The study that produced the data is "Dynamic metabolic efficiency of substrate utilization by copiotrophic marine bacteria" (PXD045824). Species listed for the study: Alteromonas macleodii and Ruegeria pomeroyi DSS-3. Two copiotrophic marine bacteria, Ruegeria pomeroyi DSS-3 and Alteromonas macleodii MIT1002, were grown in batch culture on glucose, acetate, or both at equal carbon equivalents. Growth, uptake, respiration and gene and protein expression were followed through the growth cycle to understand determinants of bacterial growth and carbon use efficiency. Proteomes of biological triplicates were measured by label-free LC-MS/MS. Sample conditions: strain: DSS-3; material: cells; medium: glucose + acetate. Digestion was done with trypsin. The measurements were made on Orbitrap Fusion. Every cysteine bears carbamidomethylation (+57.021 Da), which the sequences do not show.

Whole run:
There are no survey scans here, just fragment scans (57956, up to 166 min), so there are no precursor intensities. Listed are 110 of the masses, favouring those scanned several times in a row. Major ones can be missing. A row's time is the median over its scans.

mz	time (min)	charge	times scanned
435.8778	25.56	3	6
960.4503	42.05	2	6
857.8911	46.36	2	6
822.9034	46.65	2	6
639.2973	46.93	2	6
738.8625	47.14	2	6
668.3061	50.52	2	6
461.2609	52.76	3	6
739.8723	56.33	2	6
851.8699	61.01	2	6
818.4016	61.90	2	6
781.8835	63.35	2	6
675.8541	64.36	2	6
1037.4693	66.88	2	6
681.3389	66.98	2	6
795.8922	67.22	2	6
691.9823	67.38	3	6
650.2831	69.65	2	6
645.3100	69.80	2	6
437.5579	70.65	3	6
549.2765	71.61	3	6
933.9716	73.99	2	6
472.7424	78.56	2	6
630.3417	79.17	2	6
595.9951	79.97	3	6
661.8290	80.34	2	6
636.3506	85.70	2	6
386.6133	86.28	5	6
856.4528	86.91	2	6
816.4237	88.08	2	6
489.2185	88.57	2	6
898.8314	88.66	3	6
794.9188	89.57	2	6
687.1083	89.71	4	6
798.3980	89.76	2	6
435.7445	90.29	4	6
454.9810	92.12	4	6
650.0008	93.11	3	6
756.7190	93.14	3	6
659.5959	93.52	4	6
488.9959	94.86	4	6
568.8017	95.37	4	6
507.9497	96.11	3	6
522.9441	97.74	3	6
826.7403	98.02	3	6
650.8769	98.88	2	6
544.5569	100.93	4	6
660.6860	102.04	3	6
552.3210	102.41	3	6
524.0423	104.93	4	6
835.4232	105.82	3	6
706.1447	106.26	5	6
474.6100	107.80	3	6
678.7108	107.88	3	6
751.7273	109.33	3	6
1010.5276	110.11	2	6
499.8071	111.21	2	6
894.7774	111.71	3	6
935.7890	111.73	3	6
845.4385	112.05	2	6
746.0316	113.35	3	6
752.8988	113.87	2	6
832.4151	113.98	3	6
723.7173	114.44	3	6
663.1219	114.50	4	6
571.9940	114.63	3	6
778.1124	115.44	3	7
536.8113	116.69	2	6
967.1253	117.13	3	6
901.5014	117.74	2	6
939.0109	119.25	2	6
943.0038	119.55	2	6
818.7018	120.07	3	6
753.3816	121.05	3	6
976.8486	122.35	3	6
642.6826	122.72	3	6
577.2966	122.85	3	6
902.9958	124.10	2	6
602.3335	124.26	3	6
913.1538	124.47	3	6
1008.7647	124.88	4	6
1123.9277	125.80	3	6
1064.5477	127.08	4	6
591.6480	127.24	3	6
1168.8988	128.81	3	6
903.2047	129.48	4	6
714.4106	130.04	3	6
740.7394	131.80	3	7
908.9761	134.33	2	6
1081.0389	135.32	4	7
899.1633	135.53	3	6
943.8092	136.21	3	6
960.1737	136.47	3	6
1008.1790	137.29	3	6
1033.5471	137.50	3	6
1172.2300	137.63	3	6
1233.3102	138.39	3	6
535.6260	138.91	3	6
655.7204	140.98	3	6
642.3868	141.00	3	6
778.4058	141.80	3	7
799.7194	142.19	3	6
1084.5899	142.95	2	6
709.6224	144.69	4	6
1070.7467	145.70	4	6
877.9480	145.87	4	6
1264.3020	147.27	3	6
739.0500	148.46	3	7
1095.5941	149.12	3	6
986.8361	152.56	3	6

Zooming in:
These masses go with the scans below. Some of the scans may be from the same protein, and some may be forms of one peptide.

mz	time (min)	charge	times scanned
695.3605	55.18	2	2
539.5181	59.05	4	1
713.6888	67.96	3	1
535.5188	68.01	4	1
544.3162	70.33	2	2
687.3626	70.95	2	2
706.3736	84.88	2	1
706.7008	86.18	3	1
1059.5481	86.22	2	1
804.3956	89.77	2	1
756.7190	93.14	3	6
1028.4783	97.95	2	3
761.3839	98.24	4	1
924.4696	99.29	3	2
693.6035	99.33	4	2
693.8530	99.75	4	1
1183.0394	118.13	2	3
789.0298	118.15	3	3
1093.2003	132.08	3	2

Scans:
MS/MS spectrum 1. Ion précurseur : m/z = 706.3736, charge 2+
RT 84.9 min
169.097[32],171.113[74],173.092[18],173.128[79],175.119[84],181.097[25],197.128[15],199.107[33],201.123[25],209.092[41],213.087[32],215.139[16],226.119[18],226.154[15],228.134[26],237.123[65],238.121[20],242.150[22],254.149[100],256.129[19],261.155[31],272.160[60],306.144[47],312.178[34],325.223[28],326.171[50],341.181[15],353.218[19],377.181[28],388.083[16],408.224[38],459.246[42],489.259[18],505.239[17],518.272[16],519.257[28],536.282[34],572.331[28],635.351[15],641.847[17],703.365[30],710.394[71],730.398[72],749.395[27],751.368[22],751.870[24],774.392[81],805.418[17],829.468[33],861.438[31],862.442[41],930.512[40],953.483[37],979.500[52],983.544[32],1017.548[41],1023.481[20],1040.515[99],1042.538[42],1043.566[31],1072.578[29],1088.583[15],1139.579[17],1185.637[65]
What each peak is:
175.119: y1 +R
489.259: y4 +GWA
730.398: y7 +GAL
829.468: y8 +V
930.512: y9 +T
1017.548: y10 +S
1088.583: y11 +A
1185.637: y12 +P
641.847: y13^2 +P
536.282: y11-NH3^2
209.092: b2-H2O
306.144: b3-H2O
377.181: b4-H2O
199.107: a2
228.134: VGA internal
242.150: GAL internal
256.129: PAS internal
Peptide call: EPPASTVGALGWAR, 0.90
Protein: Glutamate/glutamine/aspartate/asparagine ABC transporter, permease protein (SPO0521, Q5LW22)
Probably co-isolated: VATVSGFNVQFNK (2+, m/z 705.87): b2 171.113, y2 261.155, b3 272.160, y3 408.224, y5 635.351, y6 749.395, y8 953.483, y9 1040.515, y10 1139.579

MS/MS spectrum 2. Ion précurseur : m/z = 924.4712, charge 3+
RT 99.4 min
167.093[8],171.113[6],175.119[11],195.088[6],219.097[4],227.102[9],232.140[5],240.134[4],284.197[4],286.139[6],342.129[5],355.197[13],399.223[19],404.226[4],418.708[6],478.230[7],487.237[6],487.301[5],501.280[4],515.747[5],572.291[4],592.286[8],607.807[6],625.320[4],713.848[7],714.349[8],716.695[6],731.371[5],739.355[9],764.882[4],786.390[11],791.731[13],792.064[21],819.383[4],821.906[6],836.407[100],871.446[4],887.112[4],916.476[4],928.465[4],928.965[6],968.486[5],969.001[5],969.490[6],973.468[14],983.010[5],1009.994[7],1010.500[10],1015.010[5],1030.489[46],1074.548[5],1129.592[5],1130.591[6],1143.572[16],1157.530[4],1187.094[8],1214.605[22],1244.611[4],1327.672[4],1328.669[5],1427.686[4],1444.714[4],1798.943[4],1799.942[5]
What each peak is:
175.119: y1 +R
404.226: y4 +TGA
592.286: y6 +GM
739.355: y7 +F
836.407: y8 +P
418.708: y8^2
973.468: y9 +H
487.237: y9^2
1030.489: y10 +G
515.747: y10^2
1143.572: y11 +I
572.291: y11^2
1214.605: y12 +A
607.807: y12^2
764.882: y16^2
821.906: y17^2 +N
928.465: y19^2 +NV
1009.994: y20^2 +Y
1187.094: y23^2 +PEK
1244.611: y24^2 +D
171.113: b2 +LG
284.197: b3 +I
399.223: b4 +D
625.320: b6 +PE
916.476: b8 +KY
1129.592: b10 +NV
1444.714: b14
1798.943: b18
819.383: y8-NH3
478.230: y9-H2O^2
1427.686: b14-NH3
713.848: b14-H2O^2
714.349: b14-NH3^2
167.093: GH-CO internal
195.088: GH internal
227.102: PE internal
286.139: GID internal
342.129: DPE internal
355.197: PEK internal
731.371: PEKYNV internal
928.965: y19^2 isotope
1010.500: y20^2 isotope
1130.591: b10 isotope
1799.942: b18 isotope
Peptide call: LGIDPEKYNVNGGSIAIGHPFGMTGAR, 0.99
Protein: acetyl-CoA C-acyltransferase (SPO0773, Q5LVC9)

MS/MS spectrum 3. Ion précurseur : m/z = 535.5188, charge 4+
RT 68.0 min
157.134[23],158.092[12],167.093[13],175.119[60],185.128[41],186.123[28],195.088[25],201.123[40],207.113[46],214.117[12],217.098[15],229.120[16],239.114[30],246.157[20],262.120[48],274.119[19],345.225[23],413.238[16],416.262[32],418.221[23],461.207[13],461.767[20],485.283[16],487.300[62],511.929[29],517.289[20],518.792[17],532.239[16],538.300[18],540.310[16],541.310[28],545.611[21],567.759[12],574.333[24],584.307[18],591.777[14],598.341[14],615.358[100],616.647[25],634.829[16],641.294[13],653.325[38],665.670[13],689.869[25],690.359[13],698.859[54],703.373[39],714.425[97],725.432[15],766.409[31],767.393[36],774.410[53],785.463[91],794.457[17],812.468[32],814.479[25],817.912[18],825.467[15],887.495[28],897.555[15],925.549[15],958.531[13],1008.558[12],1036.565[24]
What each peak is:
175.119: y1 +R
246.157: y2 +A
345.225: y3 +V
416.262: y4 +A
487.300: y5 +A
615.358: y6 +Q
714.425: y7 +V
785.463: y8 +A
461.767: y9^2 +H
1036.565: y11 +GG
518.792: y11^2
584.307: y12^2 +M
634.829: y13^2 +T
698.859: y15^2 +GA
767.393: y16^2 +H
511.929: y16^3
817.912: y17^2 +T
545.611: y17^3
616.647: y19^3 +NV
665.670: y20^3 +F
158.092: y1-NH3
274.119: b3-H2O
167.093: HG-CO internal
186.123: NV-CO internal
195.088: HG internal
201.123: VT internal
214.117: NV internal
239.114: TH internal
262.120: FN internal
Peptide call: GSFNVTHGATMGGHAVQAAVAR, 0.99
Protein: acetyl-CoA C-acyltransferase (SPO0773, Q5LVC9)

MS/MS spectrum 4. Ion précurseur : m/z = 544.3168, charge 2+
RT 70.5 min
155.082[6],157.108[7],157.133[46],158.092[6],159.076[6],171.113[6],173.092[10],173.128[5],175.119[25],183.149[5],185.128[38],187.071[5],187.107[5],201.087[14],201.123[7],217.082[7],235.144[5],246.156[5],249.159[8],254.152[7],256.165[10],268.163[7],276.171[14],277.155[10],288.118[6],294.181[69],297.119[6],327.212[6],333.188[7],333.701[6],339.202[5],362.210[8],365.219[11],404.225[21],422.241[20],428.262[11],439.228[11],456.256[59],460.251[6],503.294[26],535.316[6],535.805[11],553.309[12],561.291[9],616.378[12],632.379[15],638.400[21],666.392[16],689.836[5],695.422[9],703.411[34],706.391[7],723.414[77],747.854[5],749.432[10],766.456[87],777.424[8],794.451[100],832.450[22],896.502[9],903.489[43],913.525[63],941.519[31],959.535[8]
What each peak is:
294.181: y2 +FK
365.219: y3 +A
422.241: y4 +G
535.316: y5 +L
268.163: y5^2
632.379: y6 +P
327.212: b3 +RGL
456.256: b4 +E
553.309: b5 +P
277.155: b5^2
666.392: b6 +L
333.701: b6^2
723.414: b7 +G
362.210: b7^2
794.451: b8 +A
941.519: b9 +F
276.171: y2-H2O
913.525: y9-H2O
439.228: b4-NH3
706.391: b7-NH3
777.424: b8-NH3
428.262: a4
638.400: a6
695.422: a7
766.456: a8
535.805: precursor-NH3^2
171.113: GL internal
339.202: PLGA internal
Peptide call: RGLEPLGAFK, 0.99
Protein: acetyl-CoA C-acyltransferase (SPO0773, Q5LVC9)

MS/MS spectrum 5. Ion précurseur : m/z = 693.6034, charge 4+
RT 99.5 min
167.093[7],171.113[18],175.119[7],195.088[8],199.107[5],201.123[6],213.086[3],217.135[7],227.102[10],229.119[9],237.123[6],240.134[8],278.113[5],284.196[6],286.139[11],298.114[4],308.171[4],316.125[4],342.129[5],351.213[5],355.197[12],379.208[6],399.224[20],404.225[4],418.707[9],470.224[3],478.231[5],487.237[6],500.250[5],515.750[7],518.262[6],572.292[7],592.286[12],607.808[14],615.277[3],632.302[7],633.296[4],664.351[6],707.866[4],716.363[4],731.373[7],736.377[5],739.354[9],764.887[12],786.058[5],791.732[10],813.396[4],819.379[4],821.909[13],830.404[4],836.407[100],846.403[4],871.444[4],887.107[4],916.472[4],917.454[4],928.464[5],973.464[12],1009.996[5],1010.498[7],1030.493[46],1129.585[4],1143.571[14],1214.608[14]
Same neutral mass as scan 2, in a different charge state and at about the same time. Recurring here: scan 2's y11, y11^2, y12, y12^2, y16^2, y17^2, y19^2 and y20^2.
What each peak is:
175.119: y1 +R
404.225: y4 +TGA
592.286: y6 +GM
739.354: y7 +F
836.407: y8 +P
418.707: y8^2
973.464: y9 +H
487.237: y9^2
1030.493: y10 +G
515.750: y10^2
1143.571: y11 +I
572.292: y11^2
1214.608: y12 +A
607.808: y12^2
664.351: y13^2 +I
707.866: y14^2 +S
736.377: y15^2 +G
764.887: y16^2 +G
821.909: y17^2 +N
928.464: y19^2 +NV
1009.996: y20^2 +Y
716.363: y21^3 +K
791.732: y23^3 +PE
171.113: b2 +LG
284.196: b3 +I
399.224: b4 +D
916.472: b8
1129.585: b10 +NV
819.379: y8-NH3
478.231: y9-H2O^2
813.396: y17-NH3^2
167.093: GH-CO internal
195.088: GH internal
199.107: PE-CO internal
201.123: SI internal
213.086: DP internal
227.102: PE internal
229.119: ID internal
278.113: YN internal
286.139: GID internal
308.171: IGH internal
316.125: NGGS internal
342.129: DPE internal
355.197: PEK internal
379.208: AIGH internal
470.224: DPEK internal
518.262: PEKY internal
632.302: PEKYN internal
731.373: PEKYNV internal
1010.498: y20^2 isotope
Peptide call: LGIDPEKYNVNGGSIAIGHPFGMTGAR, 0.99
Protein: acetyl-CoA C-acyltransferase (SPO0773, Q5LVC9)

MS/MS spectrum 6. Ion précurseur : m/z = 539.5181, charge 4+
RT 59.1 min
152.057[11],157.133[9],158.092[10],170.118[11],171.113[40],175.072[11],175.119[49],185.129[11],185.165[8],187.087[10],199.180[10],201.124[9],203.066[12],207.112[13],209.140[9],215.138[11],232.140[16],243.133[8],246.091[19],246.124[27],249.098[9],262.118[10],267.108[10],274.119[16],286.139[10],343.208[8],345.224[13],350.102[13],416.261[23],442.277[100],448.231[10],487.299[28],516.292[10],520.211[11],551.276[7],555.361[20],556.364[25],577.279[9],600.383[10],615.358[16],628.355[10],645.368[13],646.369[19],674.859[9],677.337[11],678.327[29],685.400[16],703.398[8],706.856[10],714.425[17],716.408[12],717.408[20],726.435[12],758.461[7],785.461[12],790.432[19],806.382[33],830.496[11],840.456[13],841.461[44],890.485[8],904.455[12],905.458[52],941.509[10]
Compared with scan 3, the neutral mass is about 16.00 Da heavier. The peaks in common include that scan's y1, y3, y4, y5, y6, y7 and y8. Moved by the same mass, divided by the ion's charge: scan 3's y15^2 to 706.856.
What each peak is:
175.119: y1 +R
345.224: y3 +VA
416.261: y4 +A
487.299: y5 +A
615.358: y6 +Q
714.425: y7 +V
785.461: y8 +A
706.856: y15^2
158.092: y1-NH3
674.859: y15-CH4SO^2
274.119: b3-H2O
Peptide call: GSFNVTHGATM[Oxidation]GGHAVQAAVAR, 0.90
Protein: acetyl-CoA C-acyltransferase (SPO0773, Q5LVC9)

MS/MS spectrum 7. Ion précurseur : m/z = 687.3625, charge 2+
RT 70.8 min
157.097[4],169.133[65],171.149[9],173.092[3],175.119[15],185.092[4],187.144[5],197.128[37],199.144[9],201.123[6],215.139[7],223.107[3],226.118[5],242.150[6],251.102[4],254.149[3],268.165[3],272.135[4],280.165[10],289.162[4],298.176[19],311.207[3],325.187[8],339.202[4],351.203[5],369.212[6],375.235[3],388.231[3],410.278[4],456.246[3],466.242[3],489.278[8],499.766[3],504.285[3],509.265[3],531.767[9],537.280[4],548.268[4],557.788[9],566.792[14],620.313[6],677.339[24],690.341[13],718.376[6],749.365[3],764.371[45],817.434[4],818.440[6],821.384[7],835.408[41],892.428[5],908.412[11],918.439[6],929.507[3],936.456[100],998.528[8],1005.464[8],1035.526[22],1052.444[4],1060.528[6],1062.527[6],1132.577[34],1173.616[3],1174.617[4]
What each peak is:
175.119: y1 +R
289.162: y2 +N
388.231: y3 +V
489.278: y4 +T
620.313: y5 +M
677.339: y6 +G
764.371: y7 +S
835.408: y8 +A
936.456: y9 +T
1035.526: y10 +V
1132.577: y11 +P
566.792: y11^2
242.150: b3 +AGL
339.202: b4 +P
272.135: y2-NH3
918.439: y9-H2O
509.265: y10-H2O^2
557.788: y11-H2O^2
311.207: a4
169.133: PV-CO internal
173.092: TA internal
197.128: PV internal
201.123: VT internal
268.165: GLP internal
280.165: PVT-H2O internal
298.176: PVT internal
369.212: PVTA internal
456.246: PVTAS internal
Peptide call: AGLPVTASGMTVNR, 0.99
Protein: acetyl-CoA C-acyltransferase (SPO0773, Q5LVC9)
Probably co-isolated: VVIGGEVGLSDQAK (2+, m/z 686.38): b2 199.144, y5 548.268, y7 718.376, y11 1060.528, y12 1173.616

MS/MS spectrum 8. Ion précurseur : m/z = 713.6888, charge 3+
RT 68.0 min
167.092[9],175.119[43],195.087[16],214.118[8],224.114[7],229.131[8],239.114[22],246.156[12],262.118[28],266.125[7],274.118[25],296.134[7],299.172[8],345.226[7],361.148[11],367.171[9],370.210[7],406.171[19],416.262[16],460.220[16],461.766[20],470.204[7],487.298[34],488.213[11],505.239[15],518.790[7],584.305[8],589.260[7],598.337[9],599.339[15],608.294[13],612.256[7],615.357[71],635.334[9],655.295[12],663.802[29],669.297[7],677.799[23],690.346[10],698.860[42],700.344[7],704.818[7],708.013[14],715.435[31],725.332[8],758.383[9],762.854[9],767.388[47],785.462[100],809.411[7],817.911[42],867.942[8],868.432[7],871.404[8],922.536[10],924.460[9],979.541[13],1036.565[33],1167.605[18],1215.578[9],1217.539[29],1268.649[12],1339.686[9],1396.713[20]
Same neutral mass as scan 3, in a different charge state and at about the same time. Recurring here: that scan's y8, y9^2, y11, y11^2, y12^2, y15^2, y16^2 and y17^2.
What each peak is:
175.119: y1 +R
246.156: y2 +A
345.226: y3 +V
416.262: y4 +A
487.298: y5 +A
615.357: y6 +Q
785.462: y8 +AV
461.766: y9^2 +H
979.541: y10 +G
1036.565: y11 +G
518.790: y11^2
1167.605: y12 +M
584.305: y12^2
1268.649: y13 +T
1339.686: y14 +A
1396.713: y15 +G
698.860: y15^2
767.388: y16^2 +H
817.911: y17^2 +T
924.460: y19^2 +NV
406.171: b4
505.239: b5 +V
871.404: b9
1217.539: b13
677.799: b14^2 +H
762.854: b16^2 +AV
229.131: y2-NH3
598.337: y6-NH3
690.346: y15-NH3^2
758.383: y16-H2O^2
274.118: b3-H2O
488.213: b5-NH3
589.260: b6-NH3
725.332: b7-H2O
708.013: precursor-NH3^3
167.092: HG-CO internal
195.087: HG internal
214.118: NV internal
239.114: TH internal
262.118: FN internal
266.125: HGA internal
296.134: THG internal
299.172: AVQ internal
367.171: THGA internal
370.210: AVQA internal
Peptide call: GSFNVTHGATMGGHAVQAAVAR, 0.99
Protein: acetyl-CoA C-acyltransferase (SPO0773, Q5LVC9)

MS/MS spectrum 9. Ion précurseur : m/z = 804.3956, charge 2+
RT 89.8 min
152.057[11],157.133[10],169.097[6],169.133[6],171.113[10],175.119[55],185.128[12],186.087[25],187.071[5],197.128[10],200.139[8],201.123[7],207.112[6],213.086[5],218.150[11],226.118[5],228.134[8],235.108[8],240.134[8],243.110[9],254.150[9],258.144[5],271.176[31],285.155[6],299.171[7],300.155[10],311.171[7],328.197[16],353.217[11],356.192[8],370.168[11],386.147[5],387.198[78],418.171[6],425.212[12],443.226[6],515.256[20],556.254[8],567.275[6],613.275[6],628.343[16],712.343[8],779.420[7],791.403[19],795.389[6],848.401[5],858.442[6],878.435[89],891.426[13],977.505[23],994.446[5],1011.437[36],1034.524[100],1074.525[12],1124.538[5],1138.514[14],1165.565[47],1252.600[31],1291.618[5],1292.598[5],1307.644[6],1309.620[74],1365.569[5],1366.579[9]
What each peak is:
175.119: y1 +R
387.198: y3 +PD
515.256: y4 +Q
628.343: y5 +L
791.403: y6 +Y
878.435: y7 +S
977.505: y8 +V
1034.524: y9 +G
1165.565: y10 +M
1252.600: y11 +S
1309.620: y12 +G
186.087: b3 +AGG
299.171: b4 +L
356.192: b5 +G
443.226: b6 +S
370.168: y3-NH3
1291.618: y12-H2O
1292.598: y12-NH3
425.212: b6-H2O
556.254: b7-H2O
613.275: b8-H2O
712.343: b9-H2O
271.176: a4
328.197: a5
795.389: precursor-H2O^2
171.113: GL internal
213.086: PD internal
226.118: QP internal
228.134: GGL internal
240.134: LGS-H2O internal
258.144: LGS internal
285.155: GGLG internal
Peptide call: AGGLGSMGVSYLQPDR, 0.99
Protein: Nitronate monooxygenase (SPOA0325, Q5LKQ6)

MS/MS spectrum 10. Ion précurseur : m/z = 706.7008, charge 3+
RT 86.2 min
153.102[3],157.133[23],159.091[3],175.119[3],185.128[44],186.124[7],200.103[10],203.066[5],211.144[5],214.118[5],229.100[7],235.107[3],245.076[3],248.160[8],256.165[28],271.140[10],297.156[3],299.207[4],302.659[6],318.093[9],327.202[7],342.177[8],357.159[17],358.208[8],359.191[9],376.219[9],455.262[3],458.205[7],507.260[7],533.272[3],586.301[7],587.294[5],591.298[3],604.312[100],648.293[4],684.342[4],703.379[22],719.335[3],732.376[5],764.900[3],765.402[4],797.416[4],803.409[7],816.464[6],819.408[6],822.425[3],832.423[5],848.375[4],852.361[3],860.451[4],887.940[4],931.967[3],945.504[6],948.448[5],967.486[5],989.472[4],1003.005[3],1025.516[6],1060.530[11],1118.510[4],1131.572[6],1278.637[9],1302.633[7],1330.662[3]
What each peak is:
248.160: y2 +TK
376.219: y3 +Q
507.260: y4 +M
604.312: y5 +P
302.659: y5^2
703.379: y6 +V
816.464: y7 +I
945.504: y8 +E
1060.530: y9 +D
1131.572: y10 +A
1278.637: y11 +F
732.376: y13^2 +GK
832.423: y15^2 +AE
931.967: y17^2 +AQ
967.486: y18^2 +A
1003.005: y19^2 +A
185.128: b2 +IA
256.165: b3 +A
327.202: b4 +A
455.262: b5 +Q
587.294: b12^2
1302.633: b13 +E
358.208: y3-H2O
359.191: y3-NH3
586.301: y5-H2O
887.940: y16-NH3^2
797.416: b16-H2O^2
157.133: a2
299.207: a4
186.124: GK internal
200.103: AQ internal
214.118: AAA internal
229.100: PM internal
245.076: DE internal
271.140: AAQ internal
342.177: AAAQ internal
357.159: PMQ internal
458.205: PMQT internal
Peptide call: IAAAQAEGKFADEIVPMQTK, 0.99
Protein: acetyl-CoA C-acyltransferase (SPO0773, Q5LVC9)

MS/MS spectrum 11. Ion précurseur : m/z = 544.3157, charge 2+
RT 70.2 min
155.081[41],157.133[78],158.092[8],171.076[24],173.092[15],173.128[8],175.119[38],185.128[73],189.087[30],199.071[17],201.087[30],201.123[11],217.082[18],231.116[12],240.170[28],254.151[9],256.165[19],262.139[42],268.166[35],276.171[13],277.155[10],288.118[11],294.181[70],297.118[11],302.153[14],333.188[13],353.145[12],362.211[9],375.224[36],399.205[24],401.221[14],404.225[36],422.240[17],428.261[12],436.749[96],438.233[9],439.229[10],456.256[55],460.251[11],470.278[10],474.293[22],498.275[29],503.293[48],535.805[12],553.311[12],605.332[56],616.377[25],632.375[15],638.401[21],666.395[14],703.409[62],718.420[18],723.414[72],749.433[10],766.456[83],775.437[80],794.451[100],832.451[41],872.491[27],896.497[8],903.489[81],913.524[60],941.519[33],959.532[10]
The same precursor as scan 4 and at about the same time. Recurring here: scan 4's b7, b7^2, b8, b9, y2, y4, y5^2 and y6.
What each peak is:
294.181: y2 +FK
422.240: y4 +GA
268.166: y5^2 +L
632.375: y6 +P
456.256: b4
553.311: b5 +P
277.155: b5^2
666.395: b6 +L
723.414: b7 +G
362.211: b7^2
794.451: b8 +A
941.519: b9 +F
276.171: y2-H2O
439.229: b4-NH3
428.261: a4
638.401: a6
766.456: a8
913.524: a9
535.805: precursor-NH3^2
Peptide call: RGLEPLGAFK, 0.99
Protein: acetyl-CoA C-acyltransferase (SPO0773, Q5LVC9)
Probably co-isolated: ESPGIMVIDK (2+, m/z 544.79): b2 217.082, y2 262.139, y3 375.224, y4 474.293, y5 605.332, y6 718.420, y7 775.437, y8 872.491

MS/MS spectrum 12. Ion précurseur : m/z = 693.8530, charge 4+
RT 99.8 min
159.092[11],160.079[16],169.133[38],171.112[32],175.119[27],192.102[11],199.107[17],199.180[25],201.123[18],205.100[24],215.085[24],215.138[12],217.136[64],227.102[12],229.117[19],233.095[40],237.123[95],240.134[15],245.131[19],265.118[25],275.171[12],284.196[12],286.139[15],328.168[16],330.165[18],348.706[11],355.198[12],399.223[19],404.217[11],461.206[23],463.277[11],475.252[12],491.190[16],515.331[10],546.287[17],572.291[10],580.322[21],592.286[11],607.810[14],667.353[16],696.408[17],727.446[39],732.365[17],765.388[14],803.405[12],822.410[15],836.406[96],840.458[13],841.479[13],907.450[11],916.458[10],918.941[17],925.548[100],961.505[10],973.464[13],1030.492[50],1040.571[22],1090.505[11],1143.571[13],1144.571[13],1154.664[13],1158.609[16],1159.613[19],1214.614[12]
What each peak is:
175.119: y1 +R
592.286: y6
836.406: y8 +PF
973.464: y9 +H
1030.492: y10 +G
1143.571: y11 +I
572.291: y11^2
1214.614: y12 +A
607.810: y12^2
822.410: y17^2
171.112: b2 +LG
284.196: b3 +I
399.223: b4 +D
286.139: GID internal
355.198: PEK internal
1144.571: y11 isotope
Peptide call: LGIDPEKYNVN[Deamidated]GGSIAIGHPFGMTGAR, 0.45; LGIDPEKYNVNGGSIAIGHPFGMTGAR via the M+1 peak, 0.25; none of these, 0.30
Protein: acetyl-CoA C-acyltransferase (SPO0773, Q5LVC9), if the peptide is right

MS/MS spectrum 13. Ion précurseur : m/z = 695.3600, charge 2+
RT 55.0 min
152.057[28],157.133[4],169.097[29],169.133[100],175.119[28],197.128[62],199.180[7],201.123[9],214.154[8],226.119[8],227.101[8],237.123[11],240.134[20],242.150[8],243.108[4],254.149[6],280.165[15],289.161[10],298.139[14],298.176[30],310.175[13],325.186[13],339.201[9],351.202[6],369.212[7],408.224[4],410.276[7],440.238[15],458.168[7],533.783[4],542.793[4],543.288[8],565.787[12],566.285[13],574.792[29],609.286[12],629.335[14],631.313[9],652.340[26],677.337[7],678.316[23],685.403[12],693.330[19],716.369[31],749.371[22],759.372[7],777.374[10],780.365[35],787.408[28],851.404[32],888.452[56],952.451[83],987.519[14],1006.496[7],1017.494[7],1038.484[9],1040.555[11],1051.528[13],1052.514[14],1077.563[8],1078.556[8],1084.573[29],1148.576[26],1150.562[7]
Relative to scan 7, the neutral mass is about 16.00 Da heavier. The peaks in common include that scan's b3, b4, y1 and y2. Moved by the same mass: that scan's y6 to 693.330, y7 to 780.365, y8 to 851.404, y9 to 952.451, y10 to 1051.528.
What each peak is:
175.119: y1 +R
289.161: y2 +N
693.330: y6
780.365: y7 +S
851.404: y8 +A
952.451: y9 +T
1051.528: y10 +V
1148.576: y11 +P
574.792: y11^2
242.150: b3 +AGL
339.201: b4 +P
629.335: y6-CH4SO
716.369: y7-CH4SO
787.408: y8-CH4SO
888.452: y9-CH4SO
987.519: y10-CH4SO
1084.573: y11-CH4SO
542.793: y11-CH4SO^2
565.787: y11-H2O^2
214.154: a3
280.165: PVT-H2O internal
298.176: PVT internal
369.212: PVTA internal
566.285: y11-H2O^2 isotope
Peptide call: AGLPVTASGM[Oxidation]TVNR, 0.99
Protein: acetyl-CoA C-acyltransferase (SPO0773, Q5LVC9)

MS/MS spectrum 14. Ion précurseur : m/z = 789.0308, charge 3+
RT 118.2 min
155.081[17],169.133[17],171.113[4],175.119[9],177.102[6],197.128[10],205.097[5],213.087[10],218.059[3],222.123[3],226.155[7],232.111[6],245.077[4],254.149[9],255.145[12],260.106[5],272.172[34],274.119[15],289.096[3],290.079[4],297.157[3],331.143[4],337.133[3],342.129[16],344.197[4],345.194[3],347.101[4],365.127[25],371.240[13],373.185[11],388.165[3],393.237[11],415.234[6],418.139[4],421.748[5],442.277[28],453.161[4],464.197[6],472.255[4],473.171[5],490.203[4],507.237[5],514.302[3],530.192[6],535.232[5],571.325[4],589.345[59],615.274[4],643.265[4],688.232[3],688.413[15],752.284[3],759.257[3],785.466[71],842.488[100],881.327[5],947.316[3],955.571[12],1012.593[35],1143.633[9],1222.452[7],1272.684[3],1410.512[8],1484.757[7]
What each peak is:
175.119: y1 +R
272.172: y2 +P
371.240: y3 +V
442.277: y4 +A
589.345: y5 +F
688.413: y6 +V
785.466: y7 +P
393.237: y7^2
842.488: y8 +G
421.748: y8^2
955.571: y9 +I
1012.593: y10 +G
1143.633: y11 +M
1272.684: y12 +E
1484.757: y14 +PD
205.097: b2 +GF
365.127: b3 +C
464.197: b4 +V
535.232: b5 +A
752.284: b7 +GC
881.327: b8 +E
1222.452: b11 +PDE
1410.512: b13 +MG
255.145: y2-NH3
177.102: a2
337.133: a3
507.237: a5
155.081: GP internal
169.133: PV-CO internal
171.113: VA internal
197.128: PV internal
213.087: PD internal
218.059: GC internal
232.111: CV-CO internal
245.077: DE internal
254.149: GPV internal
260.106: CV internal
289.096: AGC internal
290.079: CE internal
331.143: CVA internal
342.129: EPD internal
344.197: PVF internal
347.101: GCE internal
388.165: CVAG internal
415.234: PVFA internal
418.139: AGCE internal
473.171: PDEM internal
514.302: PVFAV internal
530.192: PDEMG internal
Peptide call: GFCVAGCEPDEMGIGPVFAVPR, 0.99
Protein: acetyl-CoA C-acyltransferase (SPO0773, Q5LVC9)

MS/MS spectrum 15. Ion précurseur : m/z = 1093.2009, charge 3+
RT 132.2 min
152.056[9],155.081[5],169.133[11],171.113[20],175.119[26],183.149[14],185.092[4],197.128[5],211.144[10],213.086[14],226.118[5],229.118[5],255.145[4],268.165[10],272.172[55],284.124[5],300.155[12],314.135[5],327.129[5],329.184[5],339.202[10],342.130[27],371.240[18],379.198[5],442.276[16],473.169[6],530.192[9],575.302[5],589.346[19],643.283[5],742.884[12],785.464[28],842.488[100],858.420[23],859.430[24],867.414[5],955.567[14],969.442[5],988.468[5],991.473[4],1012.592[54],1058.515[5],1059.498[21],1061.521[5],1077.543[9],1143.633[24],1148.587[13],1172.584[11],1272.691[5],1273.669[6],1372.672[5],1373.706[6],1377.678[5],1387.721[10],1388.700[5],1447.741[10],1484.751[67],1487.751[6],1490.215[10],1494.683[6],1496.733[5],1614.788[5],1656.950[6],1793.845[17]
Relative to scan 14, this peptide measures about 912.51 Da heavier. The peaks in common include scan 14's y4, y5, y7, y8, y9, y10, y11 and y14. Moved by the same mass: scan 14's b5 to 1447.741 (b14 here), b8 to 1793.845 (b17 here).
What each peak is:
175.119: y1 +R
272.172: y2 +P
371.240: y3 +V
442.276: y4 +A
589.346: y5 +F
785.464: y7 +PV
842.488: y8 +G
955.567: y9 +I
1012.592: y10 +G
1143.633: y11 +M
1484.751: y14 +PDE
742.884: y14^2
171.113: b2 +GL
300.155: b3 +E
1447.741: b14
1793.845: b17 +GCE
255.145: y2-NH3
379.198: b4-H2O
155.081: GP internal
169.133: PV-CO internal
183.149: PL-CO internal
185.092: PD-CO internal
197.128: PV internal
211.144: PL internal
213.086: PD internal
268.165: PLG internal
339.202: PLGA internal
342.130: EPD internal
473.169: PDEM internal
530.192: PDEMG internal
Peptide call: GLEPLGAFKGFCVAGCEPDEMGIGPVFAVPR, 0.99
Protein: acetyl-CoA C-acyltransferase (SPO0773, Q5LVC9)

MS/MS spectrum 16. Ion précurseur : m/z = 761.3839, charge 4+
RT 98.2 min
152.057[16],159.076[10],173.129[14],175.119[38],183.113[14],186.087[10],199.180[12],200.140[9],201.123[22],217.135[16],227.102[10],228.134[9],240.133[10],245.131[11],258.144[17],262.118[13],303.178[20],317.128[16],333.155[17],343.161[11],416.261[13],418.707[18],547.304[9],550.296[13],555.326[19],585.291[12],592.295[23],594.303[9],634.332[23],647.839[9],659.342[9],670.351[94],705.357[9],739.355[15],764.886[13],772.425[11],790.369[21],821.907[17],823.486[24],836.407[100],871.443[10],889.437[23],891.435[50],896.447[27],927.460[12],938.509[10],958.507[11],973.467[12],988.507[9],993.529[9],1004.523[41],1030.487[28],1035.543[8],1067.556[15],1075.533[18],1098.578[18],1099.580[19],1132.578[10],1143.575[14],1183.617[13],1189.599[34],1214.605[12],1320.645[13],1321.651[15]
Compared with scan 2, the neutral mass is about 271.11 Da heavier. Shared peaks include scan 2's y8, y8^2, y9, y10, y11, y12, y16^2 and y17^2. Shifted by that mass: that scan's b4 to 670.351 (b6 here), b6 to 896.447 (b8 here).
What each peak is:
175.119: y1 +R
303.178: y3 +GA
739.355: y7
836.407: y8 +P
418.707: y8^2
973.467: y9 +H
1030.487: y10 +G
1143.575: y11 +I
1214.605: y12 +A
764.886: y16^2
821.907: y17^2 +N
871.443: y18^2 +V
555.326: b5
670.351: b6 +D
896.447: b8 +PE
594.303: b10^2 +KY
1035.543: b20^2
1320.645: y26-H2O^2
159.076: TG internal
227.102: PE internal
240.133: EK-H2O internal
258.144: EK internal
Peptide call: DRLGIDPEKYNVNGGSIAIGHPFGMTGAR, 0.99
Protein: acetyl-CoA C-acyltransferase (SPO0773, Q5LVC9)
Probably co-isolated: VTMGQLEQSMIQR (2+, m/z 760.88): b2 201.123, y3 416.261, y4 547.304, y5 634.332, y7 891.435, y8 1004.523, y9 1132.578, y10 1189.599

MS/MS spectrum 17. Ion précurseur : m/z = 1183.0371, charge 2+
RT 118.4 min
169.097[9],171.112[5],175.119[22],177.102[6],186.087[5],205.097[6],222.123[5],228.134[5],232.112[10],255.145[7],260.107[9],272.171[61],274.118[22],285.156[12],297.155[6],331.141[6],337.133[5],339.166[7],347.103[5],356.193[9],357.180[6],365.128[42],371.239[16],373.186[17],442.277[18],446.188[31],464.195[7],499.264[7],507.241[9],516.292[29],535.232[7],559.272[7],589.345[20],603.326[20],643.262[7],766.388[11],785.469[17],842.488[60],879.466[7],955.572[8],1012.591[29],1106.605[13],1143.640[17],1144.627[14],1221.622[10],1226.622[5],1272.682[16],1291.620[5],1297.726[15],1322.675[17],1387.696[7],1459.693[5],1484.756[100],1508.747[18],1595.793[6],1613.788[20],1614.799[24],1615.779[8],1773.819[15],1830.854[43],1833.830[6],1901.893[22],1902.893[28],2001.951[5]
The same neutral mass as scan 14, at another charge and at about the same time. Recurring here: that scan's y5, y7, y8, y9, y10, y11, y12 and y14.
What each peak is:
175.119: y1 +R
272.171: y2 +P
371.239: y3 +V
442.277: y4 +A
589.345: y5 +F
785.469: y7 +PV
842.488: y8 +G
955.572: y9 +I
1012.591: y10 +G
1143.640: y11 +M
1272.682: y12 +E
1387.696: y13 +D
1484.756: y14 +P
1613.788: y15 +E
1773.819: y16 +C
1830.854: y17 +G
1901.893: y18 +A
205.097: b2 +GF
365.128: b3 +C
464.195: b4 +V
535.232: b5 +A
255.145: y2-NH3
1595.793: y15-H2O
446.188: b4-H2O
177.102: a2
337.133: a3
507.241: a5
171.112: VA internal
228.134: VAG internal
232.112: CV-CO internal
260.107: CV internal
331.141: CVA internal
347.103: GCE internal
1614.799: y15 isotope
1902.893: y18 isotope
Peptide call: GFCVAGCEPDEMGIGPVFAVPR, 0.99
Protein: acetyl-CoA C-acyltransferase (SPO0773, Q5LVC9)

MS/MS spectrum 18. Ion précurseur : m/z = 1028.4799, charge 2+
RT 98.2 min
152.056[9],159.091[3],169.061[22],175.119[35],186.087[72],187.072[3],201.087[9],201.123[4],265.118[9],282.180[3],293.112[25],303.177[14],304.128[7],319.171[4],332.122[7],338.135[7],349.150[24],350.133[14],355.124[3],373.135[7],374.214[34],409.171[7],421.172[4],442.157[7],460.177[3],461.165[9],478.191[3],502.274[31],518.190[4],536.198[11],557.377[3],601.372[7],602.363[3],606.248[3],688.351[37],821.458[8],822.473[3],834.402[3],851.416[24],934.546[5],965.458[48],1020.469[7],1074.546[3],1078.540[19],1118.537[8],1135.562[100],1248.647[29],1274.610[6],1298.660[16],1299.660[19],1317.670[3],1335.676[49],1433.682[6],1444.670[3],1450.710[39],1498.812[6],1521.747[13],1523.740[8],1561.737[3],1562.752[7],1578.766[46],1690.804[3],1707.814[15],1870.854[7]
What each peak is:
175.119: y1 +R
303.177: y2 +Q
374.214: y3 +A
502.274: y4 +Q
688.351: y5 +W
851.416: y6 +Y
965.458: y7 +N
1078.540: y8 +L
1135.562: y9 +G
1248.647: y10 +L
1335.676: y11 +S
1450.710: y12 +D
1521.747: y13 +A
1578.766: y14 +G
1707.814: y15 +E
1870.854: y16 +Y
186.087: b2 +GQ
349.150: b3 +Y
478.191: b4 +E
606.248: b6 +GA
1118.537: y9-NH3
1317.670: y11-H2O
1433.682: y12-NH3
1561.737: y14-NH3
169.061: b2-NH3
332.122: b3-NH3
460.177: b4-H2O
461.165: b4-NH3
518.190: b5-NH3
187.072: EG internal
201.123: SL internal
265.118: YE-CO internal
293.112: YE internal
350.133: YEG internal
373.135: EGAD internal
421.172: QYE internal
159.091: W immonium
Peptide call: GQYEGADSLGLNYWQAQR, 0.99
Protein: Glutamate/glutamine/aspartate/asparagine ABC transporter, permease protein (SPO0521, Q5LW22)

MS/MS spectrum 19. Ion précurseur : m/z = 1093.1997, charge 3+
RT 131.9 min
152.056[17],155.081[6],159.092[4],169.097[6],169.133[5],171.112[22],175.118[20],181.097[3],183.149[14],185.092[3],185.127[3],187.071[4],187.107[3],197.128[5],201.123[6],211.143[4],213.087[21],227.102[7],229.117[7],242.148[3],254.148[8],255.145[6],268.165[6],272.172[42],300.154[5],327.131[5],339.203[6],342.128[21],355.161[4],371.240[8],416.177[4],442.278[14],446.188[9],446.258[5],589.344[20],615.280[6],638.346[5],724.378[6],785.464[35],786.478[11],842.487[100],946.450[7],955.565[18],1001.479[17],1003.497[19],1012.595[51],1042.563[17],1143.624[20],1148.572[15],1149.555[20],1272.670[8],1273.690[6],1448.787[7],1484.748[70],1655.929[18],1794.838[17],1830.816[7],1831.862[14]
The same precursor as scan 15 and at about the same time. Shared peaks include scan 15's y4, y5, y7, y8, y9, y10, y11 and y14.
What each peak is:
175.118: y1 +R
272.172: y2 +P
371.240: y3 +V
442.278: y4 +A
589.344: y5 +F
785.464: y7 +PV
842.487: y8 +G
955.565: y9 +I
1012.595: y10 +G
1143.624: y11 +M
1272.670: y12 +E
1484.748: y14 +PD
171.112: b2 +GL
300.154: b3 +E
638.346: b7
724.378: b14^2
255.145: y2-NH3
155.081: GP internal
169.133: PV-CO internal
183.149: PL-CO internal
185.092: PD-CO internal
197.128: PV internal
211.143: PL internal
213.087: PD internal
227.102: EP internal
242.148: LGA internal
254.148: GPV internal
268.165: PLG internal
339.203: PLGA internal
342.128: EPD internal
Peptide call: GLEPLGAFKGFCVAGCEPDEMGIGPVFAVPR, 0.99
Protein: acetyl-CoA C-acyltransferase (SPO0773, Q5LVC9)

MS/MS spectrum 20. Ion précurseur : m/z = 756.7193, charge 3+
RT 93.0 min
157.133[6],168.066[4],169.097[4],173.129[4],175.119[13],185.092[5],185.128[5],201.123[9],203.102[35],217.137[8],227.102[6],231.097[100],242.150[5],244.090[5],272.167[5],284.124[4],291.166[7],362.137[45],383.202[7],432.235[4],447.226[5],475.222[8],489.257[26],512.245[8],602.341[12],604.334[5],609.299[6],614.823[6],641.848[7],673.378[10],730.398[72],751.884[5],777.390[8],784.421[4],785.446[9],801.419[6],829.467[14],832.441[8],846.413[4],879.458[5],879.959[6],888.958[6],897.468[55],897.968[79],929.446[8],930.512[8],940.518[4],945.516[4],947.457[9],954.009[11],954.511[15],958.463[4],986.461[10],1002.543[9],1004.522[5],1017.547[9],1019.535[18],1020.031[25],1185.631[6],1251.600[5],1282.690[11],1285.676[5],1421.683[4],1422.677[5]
Relative to scan 1, this peptide measures about 856.40 Da heavier. Shared peaks include that scan's y1, y4, y7, y8, y9, y10, y12 and y13^2.
What each peak is:
175.119: y1 +R
432.235: y3 +WA
489.257: y4 +G
602.341: y5 +L
673.378: y6 +A
730.398: y7 +G
829.467: y8 +V
930.512: y9 +T
1017.547: y10 +S
1185.631: y12 +PA
1282.690: y13 +P
641.848: y13^2
784.421: y15^2 +RE
897.468: y17^2 +PE
954.009: y18^2 +L
1019.535: y19^2 +M
231.097: b2 +TE
362.137: b3 +M
475.222: b4 +L
986.461: b8
1251.600: b11 +PPA
888.958: y17-NH3^2
1421.683: b13-H2O
203.102: a2
447.226: a4
958.463: a8
157.133: AL-CO internal
169.097: PA internal
173.129: TV-CO internal
185.128: AL internal
201.123: TV internal
227.102: PE internal
242.150: GAL internal
383.202: PER internal
512.245: PERE internal
609.299: PEREP internal
897.968: y17^2 isotope
954.511: y18^2 isotope
1020.031: y19^2 isotope
1422.677: b13-H2O isotope
Peptide call: TEMLPEREPPASTVGALGWAR, 0.99
Protein: Glutamate/glutamine/aspartate/asparagine ABC transporter, permease protein (SPO0521, Q5LW22)

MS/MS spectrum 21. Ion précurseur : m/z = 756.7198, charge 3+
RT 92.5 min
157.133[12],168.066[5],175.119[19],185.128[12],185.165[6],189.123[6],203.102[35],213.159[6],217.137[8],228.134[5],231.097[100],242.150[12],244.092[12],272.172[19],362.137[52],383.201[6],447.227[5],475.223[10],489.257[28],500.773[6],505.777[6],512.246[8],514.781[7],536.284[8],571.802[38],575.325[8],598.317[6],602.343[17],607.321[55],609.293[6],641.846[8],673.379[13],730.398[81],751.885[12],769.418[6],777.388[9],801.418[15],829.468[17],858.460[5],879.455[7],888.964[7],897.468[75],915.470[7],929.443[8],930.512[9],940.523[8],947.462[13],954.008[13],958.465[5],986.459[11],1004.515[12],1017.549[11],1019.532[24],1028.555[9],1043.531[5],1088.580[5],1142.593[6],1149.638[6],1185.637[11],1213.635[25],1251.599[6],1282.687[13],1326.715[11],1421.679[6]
The same precursor as scan 20. The peaks in common include scan 20's y9, y10, y12, y13, y13^2, y17^2, y18^2 and y19^2.
What each peak is:
175.119: y1 +R
489.257: y4 +GWA
602.343: y5 +L
673.379: y6 +A
730.398: y7 +G
829.468: y8 +V
930.512: y9 +T
1017.549: y10 +S
1088.580: y11 +A
1185.637: y12 +P
1282.687: y13 +P
641.846: y13^2
897.468: y17^2
954.008: y18^2 +L
1019.532: y19^2 +M
231.097: b2 +TE
362.137: b3 +M
475.223: b4 +L
986.459: b8
1251.599: b11 +PPA
536.284: y11-NH3^2
888.964: y17-NH3^2
1421.679: b13-H2O
203.102: a2
447.227: a4
958.465: a8
157.133: AL-CO internal
185.128: AL internal
228.134: VGA internal
242.150: GAL internal
383.201: PER internal
512.246: PERE internal
Peptide call: TEMLPEREPPASTVGALGWAR, 0.99
Protein: Glutamate/glutamine/aspartate/asparagine ABC transporter, permease protein (SPO0521, Q5LW22)

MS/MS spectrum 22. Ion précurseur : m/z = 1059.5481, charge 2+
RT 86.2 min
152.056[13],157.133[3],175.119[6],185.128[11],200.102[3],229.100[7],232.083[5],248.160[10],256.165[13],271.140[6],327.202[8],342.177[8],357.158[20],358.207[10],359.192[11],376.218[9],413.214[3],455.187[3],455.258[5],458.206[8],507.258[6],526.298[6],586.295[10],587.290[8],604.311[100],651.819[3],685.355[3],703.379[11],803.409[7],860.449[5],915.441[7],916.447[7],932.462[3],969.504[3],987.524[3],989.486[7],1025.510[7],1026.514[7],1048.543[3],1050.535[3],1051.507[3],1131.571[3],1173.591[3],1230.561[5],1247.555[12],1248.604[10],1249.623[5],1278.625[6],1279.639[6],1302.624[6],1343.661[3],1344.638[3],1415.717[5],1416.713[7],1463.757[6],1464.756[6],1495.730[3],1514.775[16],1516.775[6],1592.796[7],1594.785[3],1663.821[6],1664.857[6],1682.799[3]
Same neutral mass as scan 10, in a different charge state and at about the same time. Shared peaks include scan 10's b13, y2, y3, y4, y5, y6, y10 and y11.
What each peak is:
248.160: y2 +TK
376.218: y3 +Q
507.258: y4 +M
604.311: y5 +P
703.379: y6 +V
1131.571: y10
1278.625: y11 +F
1463.757: y13 +GK
1592.796: y14 +E
1663.821: y15 +A
185.128: b2 +IA
256.165: b3 +A
327.202: b4 +A
455.258: b5 +Q
526.298: b6 +A
987.524: b10
1173.591: b12 +AD
587.290: b12^2
1302.624: b13 +E
651.819: b13^2
1415.717: b14 +I
1514.775: b15 +V
358.207: y3-H2O
359.192: y3-NH3
586.295: y5-H2O
969.504: b10-H2O
157.133: a2
1050.535: precursor-H2O^2
200.102: AQ internal
229.100: PM internal
271.140: AAQ internal
342.177: AAAQ internal
357.158: PMQ internal
458.206: PMQT internal
1279.639: y11 isotope
1416.713: b14 isotope
1464.756: y13 isotope
Peptide call: IAAAQAEGKFADEIVPMQTK, 0.99
Protein: acetyl-CoA C-acyltransferase (SPO0773, Q5LVC9)

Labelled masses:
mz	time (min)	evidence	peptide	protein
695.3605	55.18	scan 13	AGLPVTASGM[Oxidation]TVNR	acetyl-CoA C-acyltransferase (Q5LVC9)
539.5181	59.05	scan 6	GSFNVTHGATM[Oxidation]GGHAVQAAVAR	acetyl-CoA C-acyltransferase (Q5LVC9)
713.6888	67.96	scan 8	GSFNVTHGATMGGHAVQAAVAR	acetyl-CoA C-acyltransferase (Q5LVC9)
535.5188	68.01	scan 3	GSFNVTHGATMGGHAVQAAVAR	acetyl-CoA C-acyltransferase (Q5LVC9)
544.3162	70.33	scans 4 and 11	RGLEPLGAFK	acetyl-CoA C-acyltransferase (Q5LVC9)
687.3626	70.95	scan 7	AGLPVTASGMTVNR	acetyl-CoA C-acyltransferase (Q5LVC9)
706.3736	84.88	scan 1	EPPASTVGALGWAR	Glutamate/glutamine/aspartate/asparagine ABC transporter, permease protein (Q5LW22)
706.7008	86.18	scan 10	IAAAQAEGKFADEIVPMQTK	acetyl-CoA C-acyltransferase (Q5LVC9)
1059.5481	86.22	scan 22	IAAAQAEGKFADEIVPMQTK	acetyl-CoA C-acyltransferase (Q5LVC9)
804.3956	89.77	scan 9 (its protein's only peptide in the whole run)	AGGLGSMGVSYLQPDR	Nitronate monooxygenase (Q5LKQ6) (rests on one peptide)
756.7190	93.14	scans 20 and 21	TEMLPEREPPASTVGALGWAR	Glutamate/glutamine/aspartate/asparagine ABC transporter, permease protein (Q5LW22)
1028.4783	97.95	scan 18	GQYEGADSLGLNYWQAQR	Glutamate/glutamine/aspartate/asparagine ABC transporter, permease protein (Q5LW22)
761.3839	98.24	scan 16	DRLGIDPEKYNVNGGSIAIGHPFGMTGAR	acetyl-CoA C-acyltransferase (Q5LVC9)
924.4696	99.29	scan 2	LGIDPEKYNVNGGSIAIGHPFGMTGAR	acetyl-CoA C-acyltransferase (Q5LVC9)
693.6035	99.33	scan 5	LGIDPEKYNVNGGSIAIGHPFGMTGAR	acetyl-CoA C-acyltransferase (Q5LVC9)
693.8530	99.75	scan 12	LGIDPEKYNVN[Deamidated]GGSIAIGHPFGMTGAR (only a guess)	acetyl-CoA C-acyltransferase (Q5LVC9), if the peptide is right
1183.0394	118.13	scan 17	GFCVAGCEPDEMGIGPVFAVPR	acetyl-CoA C-acyltransferase (Q5LVC9)
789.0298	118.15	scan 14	GFCVAGCEPDEMGIGPVFAVPR	acetyl-CoA C-acyltransferase (Q5LVC9)
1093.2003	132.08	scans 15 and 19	GLEPLGAFKGFCVAGCEPDEMGIGPVFAVPR	acetyl-CoA C-acyltransferase (Q5LVC9)

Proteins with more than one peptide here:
- Scans 1, 18, 20 and 21: 3 peptides of Glutamate/glutamine/aspartate/asparagine ABC transporter, permease protein (SPO0521, Q5LW22). These scans cover residues 9-29 and 332-349 of its 437 residues.
- Scans 2, 3, 4, 5, 6, 7, 8, 10, 11, 13, 14, 15, 16, 17, 19 and 22: 8 peptides of acetyl-CoA C-acyltransferase (SPO0773, Q5LVC9). These scans cover residues 20-41, 75-88, 175-194, 266-297 and 327-355 of its 391 residues. Scan 12 may belong here too.